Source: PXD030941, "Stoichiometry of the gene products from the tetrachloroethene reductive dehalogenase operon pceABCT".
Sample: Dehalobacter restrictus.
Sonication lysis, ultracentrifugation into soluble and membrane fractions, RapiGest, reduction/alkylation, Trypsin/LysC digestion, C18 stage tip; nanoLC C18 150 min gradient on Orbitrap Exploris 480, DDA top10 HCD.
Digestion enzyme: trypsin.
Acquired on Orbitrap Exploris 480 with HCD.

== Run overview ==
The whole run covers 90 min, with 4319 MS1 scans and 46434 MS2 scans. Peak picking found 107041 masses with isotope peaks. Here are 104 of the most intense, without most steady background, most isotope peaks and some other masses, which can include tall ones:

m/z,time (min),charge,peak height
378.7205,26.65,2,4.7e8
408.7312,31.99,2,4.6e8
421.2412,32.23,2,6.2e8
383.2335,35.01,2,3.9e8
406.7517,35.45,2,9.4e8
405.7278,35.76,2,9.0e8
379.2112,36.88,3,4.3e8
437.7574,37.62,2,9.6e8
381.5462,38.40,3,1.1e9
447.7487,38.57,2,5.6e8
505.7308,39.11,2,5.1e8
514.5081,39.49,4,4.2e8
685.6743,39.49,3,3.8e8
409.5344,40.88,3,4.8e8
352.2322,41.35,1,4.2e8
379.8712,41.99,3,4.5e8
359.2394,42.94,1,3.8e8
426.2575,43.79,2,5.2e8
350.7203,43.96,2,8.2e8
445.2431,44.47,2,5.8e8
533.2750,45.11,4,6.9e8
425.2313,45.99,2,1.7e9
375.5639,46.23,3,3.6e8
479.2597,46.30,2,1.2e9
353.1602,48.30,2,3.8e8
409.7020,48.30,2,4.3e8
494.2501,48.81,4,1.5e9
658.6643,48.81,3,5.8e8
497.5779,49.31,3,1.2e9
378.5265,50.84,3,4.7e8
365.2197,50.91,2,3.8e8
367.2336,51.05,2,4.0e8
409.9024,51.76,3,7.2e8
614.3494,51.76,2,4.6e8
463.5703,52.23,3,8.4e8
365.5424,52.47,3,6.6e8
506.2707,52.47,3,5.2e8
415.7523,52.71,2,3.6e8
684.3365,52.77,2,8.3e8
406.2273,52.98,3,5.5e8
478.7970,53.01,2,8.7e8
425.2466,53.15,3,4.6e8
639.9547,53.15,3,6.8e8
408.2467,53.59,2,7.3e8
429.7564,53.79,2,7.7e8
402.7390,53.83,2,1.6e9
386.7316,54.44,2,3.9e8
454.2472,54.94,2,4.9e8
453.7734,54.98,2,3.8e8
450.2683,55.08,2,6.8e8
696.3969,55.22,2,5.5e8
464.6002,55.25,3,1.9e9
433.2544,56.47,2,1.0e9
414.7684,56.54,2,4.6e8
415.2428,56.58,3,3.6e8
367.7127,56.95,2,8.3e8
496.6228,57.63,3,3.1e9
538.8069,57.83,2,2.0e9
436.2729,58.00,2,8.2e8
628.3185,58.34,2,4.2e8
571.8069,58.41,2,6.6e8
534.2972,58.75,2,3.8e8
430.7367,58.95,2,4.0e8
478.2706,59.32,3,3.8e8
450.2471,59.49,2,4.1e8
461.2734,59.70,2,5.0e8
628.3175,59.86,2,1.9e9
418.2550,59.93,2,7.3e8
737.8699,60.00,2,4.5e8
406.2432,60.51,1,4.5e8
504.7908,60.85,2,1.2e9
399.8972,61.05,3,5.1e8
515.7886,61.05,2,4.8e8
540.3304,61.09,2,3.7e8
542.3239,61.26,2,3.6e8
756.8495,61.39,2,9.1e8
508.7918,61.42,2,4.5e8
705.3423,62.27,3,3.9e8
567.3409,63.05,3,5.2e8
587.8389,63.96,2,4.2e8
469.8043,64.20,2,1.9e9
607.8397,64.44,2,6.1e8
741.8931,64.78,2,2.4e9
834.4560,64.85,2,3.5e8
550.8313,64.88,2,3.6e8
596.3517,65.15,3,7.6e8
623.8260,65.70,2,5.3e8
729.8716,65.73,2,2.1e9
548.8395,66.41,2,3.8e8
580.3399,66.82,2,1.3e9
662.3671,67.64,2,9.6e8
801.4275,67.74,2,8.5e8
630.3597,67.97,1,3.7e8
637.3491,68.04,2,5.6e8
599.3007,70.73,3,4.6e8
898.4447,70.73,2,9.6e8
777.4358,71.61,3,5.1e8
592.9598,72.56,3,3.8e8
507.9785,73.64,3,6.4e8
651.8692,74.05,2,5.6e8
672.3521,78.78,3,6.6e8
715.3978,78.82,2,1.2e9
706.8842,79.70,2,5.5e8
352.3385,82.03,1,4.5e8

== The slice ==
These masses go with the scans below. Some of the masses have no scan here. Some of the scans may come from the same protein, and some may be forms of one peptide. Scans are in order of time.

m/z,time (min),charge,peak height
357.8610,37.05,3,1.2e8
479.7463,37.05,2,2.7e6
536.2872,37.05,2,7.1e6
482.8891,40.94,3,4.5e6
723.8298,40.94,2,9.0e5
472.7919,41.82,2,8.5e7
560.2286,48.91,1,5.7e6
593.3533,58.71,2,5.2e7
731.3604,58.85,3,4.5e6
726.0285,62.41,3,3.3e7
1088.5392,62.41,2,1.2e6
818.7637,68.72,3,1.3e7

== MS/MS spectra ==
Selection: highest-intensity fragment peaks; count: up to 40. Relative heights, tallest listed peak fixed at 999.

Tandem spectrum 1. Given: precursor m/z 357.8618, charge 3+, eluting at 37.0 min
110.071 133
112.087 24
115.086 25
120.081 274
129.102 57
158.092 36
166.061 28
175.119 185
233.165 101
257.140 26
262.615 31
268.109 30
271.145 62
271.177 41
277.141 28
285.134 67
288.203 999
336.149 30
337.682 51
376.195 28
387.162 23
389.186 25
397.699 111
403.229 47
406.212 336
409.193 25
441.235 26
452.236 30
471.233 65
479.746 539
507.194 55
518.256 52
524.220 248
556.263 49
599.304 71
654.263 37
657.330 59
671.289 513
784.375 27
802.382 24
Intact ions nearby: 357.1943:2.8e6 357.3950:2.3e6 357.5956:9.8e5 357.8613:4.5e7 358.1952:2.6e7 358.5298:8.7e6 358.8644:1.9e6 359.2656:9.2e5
Fragment matches: [(175.119, "y1 +R"), (288.203, "y2 +L"), (403.229, "y3 +D"), (518.256, "y4 +D"), (337.682, "y5++ +R"), (406.212, "y6++ +H"), (271.145, "y6+++"), (479.746, "y7++ +F"), (784.375, "b6"), (158.092, "y1-NH3"), (271.177, "y2-NH3"), (657.330, "y5-NH3"), (397.699, "y6-NH3++"), (471.233, "y7-NH3++"), (233.165, "a2"), (257.140, "int FH-CO"), (285.134, "int FH"), (387.162, "int RDD"), (409.193, "int HRD"), (441.235, "int FHR"), (524.220, "int HRDD"), (556.263, "int FHRD"), (110.071, "imm H"), (112.087, "imm R-NH3"), (120.081, "imm F")]
Possible identities:
#1 IFHRDDLR, probability 99%
From: Aspartate-semialdehyde dehydrogenase (asd, A0A857DJ97)

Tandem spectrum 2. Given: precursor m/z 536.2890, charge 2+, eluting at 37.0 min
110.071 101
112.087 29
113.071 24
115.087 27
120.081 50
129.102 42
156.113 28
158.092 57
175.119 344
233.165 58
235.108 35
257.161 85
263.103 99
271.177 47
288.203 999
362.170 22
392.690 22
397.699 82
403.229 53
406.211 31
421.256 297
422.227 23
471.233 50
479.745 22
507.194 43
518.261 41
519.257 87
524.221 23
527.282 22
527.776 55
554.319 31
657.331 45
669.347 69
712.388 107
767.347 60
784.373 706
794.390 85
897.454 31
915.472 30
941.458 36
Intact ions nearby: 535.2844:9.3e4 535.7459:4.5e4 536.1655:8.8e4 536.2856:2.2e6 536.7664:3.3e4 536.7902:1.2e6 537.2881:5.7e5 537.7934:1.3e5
Same neutral mass as scan 1, at another charge and at about the same time. Shared peaks include scan 1's b6, y1, y2, y3, y4, y6++ and y7++.
Fragment matches: [(175.119, "y1 +R"), (288.203, "y2 +L"), (403.229, "y3 +D"), (518.261, "y4 +D"), (406.211, "y6++ +HR"), (479.745, "y7++ +F"), (554.319, "b4"), (669.347, "b5 +D"), (784.373, "b6 +D"), (392.690, "b6++"), (897.454, "b7 +L"), (158.092, "y1-NH3"), (271.177, "y2-NH3"), (657.331, "y5-NH3"), (794.390, "y6-NH3"), (397.699, "y6-NH3++"), (941.458, "y7-NH3"), (471.233, "y7-NH3++"), (767.347, "b6-NH3"), (233.165, "a2"), (527.282, "p-H2O++"), (527.776, "p-NH3++"), (524.221, "int HRDD"), (110.071, "imm H"), (112.087, "imm R-NH3"), (120.081, "imm F")]
Possible identities:
#1 IFHRDDLR, probability 99%
From: Aspartate-semialdehyde dehydrogenase (asd, A0A857DJ97)

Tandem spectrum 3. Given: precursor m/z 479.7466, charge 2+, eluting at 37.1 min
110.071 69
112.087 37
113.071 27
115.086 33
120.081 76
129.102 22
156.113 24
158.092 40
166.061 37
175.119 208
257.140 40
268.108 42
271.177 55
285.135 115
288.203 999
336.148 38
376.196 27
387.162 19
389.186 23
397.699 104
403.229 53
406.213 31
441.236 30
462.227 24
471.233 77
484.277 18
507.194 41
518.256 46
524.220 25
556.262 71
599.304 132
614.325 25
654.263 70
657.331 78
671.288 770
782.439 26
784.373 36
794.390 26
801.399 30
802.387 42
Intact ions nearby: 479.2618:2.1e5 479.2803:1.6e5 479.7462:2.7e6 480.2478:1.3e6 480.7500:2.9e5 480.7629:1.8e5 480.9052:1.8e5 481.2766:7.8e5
Relative to scan 2, this peptide measures about 113.08 Da lighter. The two peak together, so the shorter may have broken off the longer in the ion source. The peaks in common include that scan's y1, y2, y3, y4 and y6++. Shifted by that mass, divided by the ion's charge: that scan's b4 to 441.236 (b3 here), b5 to 556.262 (b4 here), b6 to 671.288 (b5 here), b6++ to 336.148 (b5++ here), b7 to 784.373 (b6 here).
Fragment matches: [(175.119, "y1 +R"), (288.203, "y2 +L"), (403.229, "y3 +D"), (518.256, "y4 +D"), (406.213, "y6++ +HR"), (285.135, "b2 +FH"), (441.236, "b3 +R"), (556.262, "b4 +D"), (671.288, "b5 +D"), (336.148, "b5++"), (784.373, "b6 +L"), (158.092, "y1-NH3"), (271.177, "y2-NH3"), (657.331, "y5-NH3"), (794.390, "y6-NH3"), (397.699, "y6-NH3++"), (654.263, "b5-NH3"), (257.140, "a2"), (471.233, "p-NH3++"), (387.162, "int RDD"), (524.220, "int HRDD"), (110.071, "imm H"), (112.087, "imm R-NH3"), (120.081, "imm F")]
Possible identities:
#1 FHRDDLR, probability 99%
From: Aspartate-semialdehyde dehydrogenase (asd, A0A857DJ97)

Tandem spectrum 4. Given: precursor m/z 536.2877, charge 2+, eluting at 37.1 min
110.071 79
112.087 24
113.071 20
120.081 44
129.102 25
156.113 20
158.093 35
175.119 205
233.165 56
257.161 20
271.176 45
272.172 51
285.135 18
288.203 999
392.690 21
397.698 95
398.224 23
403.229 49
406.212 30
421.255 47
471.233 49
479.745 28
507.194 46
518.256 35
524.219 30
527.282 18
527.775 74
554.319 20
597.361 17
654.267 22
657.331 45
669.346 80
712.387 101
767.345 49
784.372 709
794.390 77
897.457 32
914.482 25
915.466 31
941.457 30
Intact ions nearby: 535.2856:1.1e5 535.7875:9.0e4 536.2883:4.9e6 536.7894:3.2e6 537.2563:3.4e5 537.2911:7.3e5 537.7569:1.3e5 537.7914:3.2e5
The same precursor as scan 2 and at about the same time. Recurring here: scan 2's b6++, b7, y1, y2, y3, y4, y6++ and y7++.
Fragment matches: [(175.119, "y1 +R"), (288.203, "y2 +L"), (403.229, "y3 +D"), (518.256, "y4 +D"), (406.212, "y6++ +HR"), (479.745, "y7++ +F"), (554.319, "b4"), (669.346, "b5 +D"), (784.372, "b6 +D"), (392.690, "b6++"), (897.457, "b7 +L"), (158.093, "y1-NH3"), (271.176, "y2-NH3"), (657.331, "y5-NH3"), (794.390, "y6-NH3"), (397.698, "y6-NH3++"), (941.457, "y7-NH3"), (471.233, "y7-NH3++"), (767.345, "b6-NH3"), (233.165, "a2"), (527.282, "p-H2O++"), (527.775, "p-NH3++"), (285.135, "int FH"), (524.219, "int HRDD"), (110.071, "imm H"), (112.087, "imm R-NH3"), (120.081, "imm F")]
Possible identities:
#1 IFHRDDLR, probability 99%
From: Aspartate-semialdehyde dehydrogenase (asd, A0A857DJ97)

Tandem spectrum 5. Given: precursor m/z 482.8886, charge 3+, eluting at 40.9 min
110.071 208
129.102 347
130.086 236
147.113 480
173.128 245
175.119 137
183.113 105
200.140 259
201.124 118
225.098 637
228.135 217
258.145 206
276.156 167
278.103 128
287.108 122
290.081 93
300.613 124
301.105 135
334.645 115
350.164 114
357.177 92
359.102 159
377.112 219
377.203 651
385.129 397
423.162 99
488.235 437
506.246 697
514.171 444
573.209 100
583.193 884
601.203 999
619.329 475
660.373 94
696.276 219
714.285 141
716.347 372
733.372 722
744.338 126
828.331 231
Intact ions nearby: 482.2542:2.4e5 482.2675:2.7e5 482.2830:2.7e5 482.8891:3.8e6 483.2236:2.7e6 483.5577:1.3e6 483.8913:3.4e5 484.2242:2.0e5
Fragment matches: [(147.113, "y1 +K"), (276.156, "y2 +E"), (377.203, "y3 +T"), (506.246, "y4 +E"), (619.329, "y5 +I"), (733.372, "y6 +N"), (225.098, "b2 +SH"), (385.129, "b3 +C[Carbamidomethyl]"), (514.171, "b4 +E"), (601.203, "b5 +S"), (301.105, "b5++"), (714.285, "b6 +I"), (828.331, "b7 +N"), (129.102, "y1-H2O"), (130.086, "y1-NH3"), (258.145, "y2-H2O"), (488.235, "y4-H2O"), (716.347, "y6-NH3"), (583.193, "b5-H2O"), (696.276, "b6-H2O"), (573.209, "a5"), (173.128, "int SI-CO"), (183.113, "int SI-H2O"), (200.140, "int IN-CO"), (201.124, "int SI"), (228.135, "int IN"), (290.081, "int C[Carbamidomethyl]E"), (357.177, "int NIE"), (359.102, "int C[Carbamidomethyl]ES-H2O"), (377.112, "int C[Carbamidomethyl]ES"), (110.071, "imm H")]
Possible identities:
#1 SHC[Carbamidomethyl]ESINIETEK, probability 99%
From: Aspartate-semialdehyde dehydrogenase (asd, A0A857DJ97)

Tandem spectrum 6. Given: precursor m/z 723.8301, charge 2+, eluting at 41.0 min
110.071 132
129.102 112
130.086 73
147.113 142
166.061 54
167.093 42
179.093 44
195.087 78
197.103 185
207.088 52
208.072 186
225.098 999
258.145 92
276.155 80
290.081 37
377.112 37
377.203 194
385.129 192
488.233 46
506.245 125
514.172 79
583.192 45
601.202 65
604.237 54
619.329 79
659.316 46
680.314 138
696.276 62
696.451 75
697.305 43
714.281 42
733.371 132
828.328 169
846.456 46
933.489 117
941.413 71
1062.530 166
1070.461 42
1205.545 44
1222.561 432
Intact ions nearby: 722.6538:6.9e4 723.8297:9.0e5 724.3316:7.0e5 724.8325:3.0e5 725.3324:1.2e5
The same neutral mass as scan 5, in a different charge state and at about the same time. Recurring here: scan 5's b6, b7, y1, y2, y3, y4, y5 and y6.
Fragment matches: [(147.113, "y1 +K"), (276.155, "y2 +E"), (377.203, "y3 +T"), (506.245, "y4 +E"), (619.329, "y5 +I"), (733.371, "y6 +N"), (846.456, "y7 +I"), (933.489, "y8 +S"), (1062.530, "y9 +E"), (1222.561, "y10 +C[Carbamidomethyl]"), (680.314, "y11++ +H"), (225.098, "b2 +SH"), (385.129, "b3 +C[Carbamidomethyl]"), (514.172, "b4 +E"), (601.202, "b5 +S"), (714.281, "b6 +I"), (828.328, "b7 +N"), (941.413, "b8 +I"), (1070.461, "b9 +E"), (129.102, "y1-H2O"), (130.086, "y1-NH3"), (258.145, "y2-H2O"), (488.233, "y4-H2O"), (1205.545, "y10-NH3"), (207.088, "b2-H2O"), (583.192, "b5-H2O"), (696.276, "b6-H2O"), (197.103, "a2"), (290.081, "int C[Carbamidomethyl]E"), (377.112, "int C[Carbamidomethyl]ES"), (110.071, "imm H")]
Possible identities:
#1 SHC[Carbamidomethyl]ESINIETEK, probability 99%
From: Aspartate-semialdehyde dehydrogenase (asd, A0A857DJ97)

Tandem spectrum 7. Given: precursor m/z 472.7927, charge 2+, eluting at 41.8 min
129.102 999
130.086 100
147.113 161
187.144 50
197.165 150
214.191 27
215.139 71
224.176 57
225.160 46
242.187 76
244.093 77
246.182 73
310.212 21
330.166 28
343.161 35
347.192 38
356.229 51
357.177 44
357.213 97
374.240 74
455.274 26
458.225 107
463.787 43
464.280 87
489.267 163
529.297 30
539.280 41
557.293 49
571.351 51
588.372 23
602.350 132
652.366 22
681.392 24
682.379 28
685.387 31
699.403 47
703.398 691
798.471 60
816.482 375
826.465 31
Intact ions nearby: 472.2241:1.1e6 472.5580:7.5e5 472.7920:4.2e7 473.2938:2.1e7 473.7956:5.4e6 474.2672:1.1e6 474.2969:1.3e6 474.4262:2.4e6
Fragment matches: [(147.113, "y1 +K"), (246.182, "y2 +V"), (374.240, "y3 +Q"), (489.267, "y4 +D"), (602.350, "y5 +I"), (703.398, "y6 +T"), (816.482, "y7 +L"), (242.187, "b2 +KL"), (699.403, "b6"), (798.471, "b7 +V"), (129.102, "y1-H2O"), (130.086, "y1-NH3"), (356.229, "y3-H2O"), (357.213, "y3-NH3"), (685.387, "y6-H2O"), (224.176, "b2-H2O"), (225.160, "b2-NH3"), (681.392, "b6-H2O"), (682.379, "b6-NH3"), (214.191, "a2"), (463.787, "p-H2O++"), (464.280, "p-NH3++"), (187.144, "int LT-CO"), (215.139, "int LT"), (244.093, "int DQ"), (330.166, "int TID"), (343.161, "int DQV"), (357.177, "int IDQ"), (458.225, "int TIDQ")]
Possible identities:
#1 KLTIDQVK, probability 99%
From: Aspartate-semialdehyde dehydrogenase (asd, A0A857DJ97)

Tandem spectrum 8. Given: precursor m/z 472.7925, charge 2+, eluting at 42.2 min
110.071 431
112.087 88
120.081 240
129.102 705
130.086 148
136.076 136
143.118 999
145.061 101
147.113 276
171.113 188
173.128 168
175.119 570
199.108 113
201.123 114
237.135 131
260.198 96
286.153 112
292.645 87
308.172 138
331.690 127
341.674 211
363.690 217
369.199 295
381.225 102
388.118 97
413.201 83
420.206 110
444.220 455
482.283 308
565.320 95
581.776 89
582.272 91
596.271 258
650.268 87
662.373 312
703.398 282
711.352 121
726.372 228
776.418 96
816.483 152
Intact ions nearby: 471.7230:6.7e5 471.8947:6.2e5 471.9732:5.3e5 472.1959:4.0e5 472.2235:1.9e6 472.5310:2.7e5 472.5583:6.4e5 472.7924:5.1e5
Same precursor as scan 7 and at about the same time. Shared peaks include scan 7's y1, y6 and y7.
Fragment matches: [(147.113, "y1 +K"), (703.398, "y6"), (816.483, "y7 +L"), (129.102, "y1-H2O"), (130.086, "y1-NH3")]
Possible identities:
#1 KLTIDQVK, probability 90%
From: Aspartate-semialdehyde dehydrogenase (asd, A0A857DJ97)

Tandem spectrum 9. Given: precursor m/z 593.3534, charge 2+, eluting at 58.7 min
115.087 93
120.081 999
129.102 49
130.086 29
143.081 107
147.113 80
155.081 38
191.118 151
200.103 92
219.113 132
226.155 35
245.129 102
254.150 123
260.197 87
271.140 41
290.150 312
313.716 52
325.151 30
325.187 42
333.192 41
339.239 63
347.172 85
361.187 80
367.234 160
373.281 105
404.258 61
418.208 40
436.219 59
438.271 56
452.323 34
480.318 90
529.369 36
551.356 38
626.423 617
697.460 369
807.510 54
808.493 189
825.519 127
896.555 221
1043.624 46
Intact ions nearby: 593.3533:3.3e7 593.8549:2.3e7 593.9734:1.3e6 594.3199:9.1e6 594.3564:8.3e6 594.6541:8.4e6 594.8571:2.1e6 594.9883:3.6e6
Fragment matches: [(147.113, "y1 +K"), (260.197, "y2 +L"), (373.281, "y3 +I"), (529.369, "y5 +GV"), (626.423, "y6 +P"), (313.716, "y6++"), (697.460, "y7 +A"), (825.519, "y8 +Q"), (896.555, "y9 +A"), (1043.624, "y10 +F"), (143.081, "b2 +AA"), (290.150, "b3 +F"), (361.187, "b4 +A"), (129.102, "y1-H2O"), (130.086, "y1-NH3"), (808.493, "y8-NH3"), (115.087, "a2"), (333.192, "a4"), (155.081, "int PG"), (191.118, "int AF-CO"), (200.103, "int AQ"), (219.113, "int AF"), (254.150, "int PGV"), (271.140, "int AQA"), (325.187, "int APGV"), (347.172, "int FAQ"), (367.234, "int PGVI"), (418.208, "int AFAQ"), (480.318, "int PGVIL"), (120.081, "imm F")]
Possible identities:
#1 AAFAQAPGVILK, probability 99%
From: Aspartate-semialdehyde dehydrogenase (asd, A0A857DJ97)

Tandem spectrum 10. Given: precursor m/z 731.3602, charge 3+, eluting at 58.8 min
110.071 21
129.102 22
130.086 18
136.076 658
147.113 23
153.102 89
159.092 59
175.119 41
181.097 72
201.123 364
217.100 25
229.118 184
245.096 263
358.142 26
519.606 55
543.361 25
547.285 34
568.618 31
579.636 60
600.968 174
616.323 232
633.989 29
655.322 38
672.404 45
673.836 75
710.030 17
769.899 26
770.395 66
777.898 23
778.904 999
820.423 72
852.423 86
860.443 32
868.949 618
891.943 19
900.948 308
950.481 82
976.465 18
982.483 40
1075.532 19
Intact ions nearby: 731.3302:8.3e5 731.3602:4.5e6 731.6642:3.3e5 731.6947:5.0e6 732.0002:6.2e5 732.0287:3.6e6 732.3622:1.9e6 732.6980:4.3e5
Fragment matches: [(175.119, "y1 +R"), (543.361, "y5"), (672.404, "y6 +E"), (616.323, "y11++"), (673.836, "y12++ +D"), (778.904, "y14++ +PL"), (852.423, "y15++ +M[Oxidation]"), (900.948, "y16++ +P"), (600.968, "y16+++"), (982.483, "y17++ +Y"), (655.322, "y17+++"), (229.118, "b2 +DI"), (769.899, "y14-H2O++"), (820.423, "y15-CH4SO++"), (868.949, "y16-CH4SO++"), (891.943, "y16-H2O++"), (950.481, "y17-CH4SO++"), (201.123, "a2"), (710.030, "p-CH4SO+++"), (217.100, "int PM[Oxidation]-CO"), (245.096, "int PM[Oxidation]"), (136.076, "imm Y")]
Possible identities:
#1 DIYPM[Oxidation]PLDSSNRDEVLVGR, probability 99%
From: Aspartate-semialdehyde dehydrogenase (asd, A0A857DJ97)

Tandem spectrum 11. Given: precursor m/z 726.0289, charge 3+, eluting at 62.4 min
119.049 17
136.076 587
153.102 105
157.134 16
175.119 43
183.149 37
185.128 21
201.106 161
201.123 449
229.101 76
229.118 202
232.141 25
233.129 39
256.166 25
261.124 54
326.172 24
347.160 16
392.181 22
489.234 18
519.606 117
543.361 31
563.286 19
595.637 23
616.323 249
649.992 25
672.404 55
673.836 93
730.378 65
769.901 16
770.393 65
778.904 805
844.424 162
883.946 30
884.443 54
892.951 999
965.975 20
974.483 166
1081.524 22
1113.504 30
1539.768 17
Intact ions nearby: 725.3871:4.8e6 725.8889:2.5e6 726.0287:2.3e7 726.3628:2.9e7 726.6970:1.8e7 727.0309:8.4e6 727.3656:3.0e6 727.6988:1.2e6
Compared with scan 10, this peptide measures about 15.99 Da lighter. The peaks in common include scan 10's b2, y1, y5, y6, y11++, y12++ and y14++. Shifted by that mass, divided by the ion's charge: scan 10's y15++ to 844.424, y16++ to 892.951, y16+++ to 595.637, y17++ to 974.483, y17+++ to 649.992.
Fragment matches: [(175.119, "y1 +R"), (232.141, "y2 +G"), (543.361, "y5 +VLV"), (672.404, "y6 +E"), (616.323, "y11++"), (673.836, "y12++ +D"), (730.378, "y13++ +L"), (778.904, "y14++ +P"), (844.424, "y15++ +M"), (892.951, "y16++ +P"), (595.637, "y16+++"), (974.483, "y17++ +Y"), (649.992, "y17+++"), (229.118, "b2 +DI"), (392.181, "b3 +Y"), (489.234, "b4 +P"), (1539.768, "y14-NH3"), (769.901, "y14-H2O++"), (883.946, "y16-H2O++"), (884.443, "y16-NH3++"), (965.975, "y17-NH3++"), (201.123, "a2"), (201.106, "int PM-CO"), (229.101, "int PM"), (233.129, "int YP-CO"), (261.124, "int YP"), (326.172, "int PLD"), (136.076, "imm Y")]
Possible identities:
#1 DIYPMPLDSSNRDEVLVGR, probability 99%
From: Aspartate-semialdehyde dehydrogenase (asd, A0A857DJ97)

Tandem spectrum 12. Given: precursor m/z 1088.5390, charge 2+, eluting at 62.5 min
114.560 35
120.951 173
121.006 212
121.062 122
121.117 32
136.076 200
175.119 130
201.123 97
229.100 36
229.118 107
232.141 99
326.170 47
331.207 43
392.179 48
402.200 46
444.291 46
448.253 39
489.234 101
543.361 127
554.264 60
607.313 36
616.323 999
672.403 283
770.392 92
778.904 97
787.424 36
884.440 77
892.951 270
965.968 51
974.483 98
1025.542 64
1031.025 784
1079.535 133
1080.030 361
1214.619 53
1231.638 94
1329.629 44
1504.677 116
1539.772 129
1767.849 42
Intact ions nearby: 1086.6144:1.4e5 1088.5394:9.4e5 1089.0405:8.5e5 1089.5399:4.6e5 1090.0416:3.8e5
The same neutral mass as scan 11, in a different charge state and at about the same time. The peaks in common include that scan's y1, y2, y5, y6, y11++, y14++, y16++ and y17++.
Fragment matches: [(175.119, "y1 +R"), (232.141, "y2 +G"), (331.207, "y3 +V"), (444.291, "y4 +L"), (543.361, "y5 +V"), (672.403, "y6 +E"), (787.424, "y7 +D"), (1231.638, "y11"), (616.323, "y11++"), (778.904, "y14++ +PLD"), (892.951, "y16++ +PM"), (974.483, "y17++ +Y"), (1031.025, "y18++ +I"), (229.118, "b2 +DI"), (392.179, "b3 +Y"), (489.234, "b4 +P"), (1504.677, "b13"), (1214.619, "y11-NH3"), (607.313, "y11-H2O++"), (1329.629, "y12-NH3"), (1539.772, "y14-NH3"), (884.440, "y16-NH3++"), (965.968, "y17-NH3++"), (201.123, "a2"), (1079.535, "p-H2O++"), (1080.030, "p-NH3++"), (229.100, "int PM"), (326.170, "int PLD"), (554.264, "int PMPLD"), (136.076, "imm Y")]
Possible identities:
#1 DIYPMPLDSSNRDEVLVGR, probability 99%
From: Aspartate-semialdehyde dehydrogenase (asd, A0A857DJ97)

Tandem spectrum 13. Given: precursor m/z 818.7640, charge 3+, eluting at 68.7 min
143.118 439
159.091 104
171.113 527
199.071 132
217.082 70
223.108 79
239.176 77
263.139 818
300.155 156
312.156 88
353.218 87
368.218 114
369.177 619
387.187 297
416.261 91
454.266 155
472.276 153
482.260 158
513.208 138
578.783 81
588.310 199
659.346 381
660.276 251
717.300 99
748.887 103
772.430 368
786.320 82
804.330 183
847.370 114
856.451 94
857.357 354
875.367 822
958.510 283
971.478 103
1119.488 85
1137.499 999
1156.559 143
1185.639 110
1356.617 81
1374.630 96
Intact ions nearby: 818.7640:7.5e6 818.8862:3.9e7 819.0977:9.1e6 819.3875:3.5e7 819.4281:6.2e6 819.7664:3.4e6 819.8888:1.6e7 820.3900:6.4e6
Fragment matches: [(416.261, "y3 +QIR"), (588.310, "y5 +GD"), (659.346, "y6 +A"), (772.430, "y7 +I"), (958.510, "y8 +W"), (1185.639, "y10 +NL"), (856.451, "b7"), (971.478, "b8 +D"), (1156.559, "b10 +QG"), (578.783, "b10++"), (748.887, "b13++ +INL"), (159.091, "imm W")]
Possible identities:
#1 IREDQTIDQGINLWIAGDQIR, probability 90%
From: Aspartate-semialdehyde dehydrogenase (asd, A0A857DJ97)

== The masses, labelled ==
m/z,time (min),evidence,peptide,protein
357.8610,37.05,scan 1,IFHRDDLR,asd
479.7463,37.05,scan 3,FHRDDLR,asd
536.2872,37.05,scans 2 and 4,IFHRDDLR,asd
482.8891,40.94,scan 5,SHC[Carbamidomethyl]ESINIETEK,asd
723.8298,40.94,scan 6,SHC[Carbamidomethyl]ESINIETEK,asd
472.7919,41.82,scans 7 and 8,KLTIDQVK,asd
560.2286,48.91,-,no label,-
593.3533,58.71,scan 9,AAFAQAPGVILK,asd
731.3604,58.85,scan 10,DIYPM[Oxidation]PLDSSNRDEVLVGR,asd
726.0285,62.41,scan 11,DIYPMPLDSSNRDEVLVGR,asd
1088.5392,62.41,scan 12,DIYPMPLDSSNRDEVLVGR,asd
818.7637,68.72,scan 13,IREDQTIDQGINLWIAGDQIR,asd

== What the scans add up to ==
- Scans 1, 2, 3, 4, 5, 6, 7, 8, 9, 10, 11, 12 and 13: 7 peptides of Aspartate-semialdehyde dehydrogenase (asd, A0A857DJ97). These scans cover residues 219-226, 239-270 and 276-315 of its 330 residues.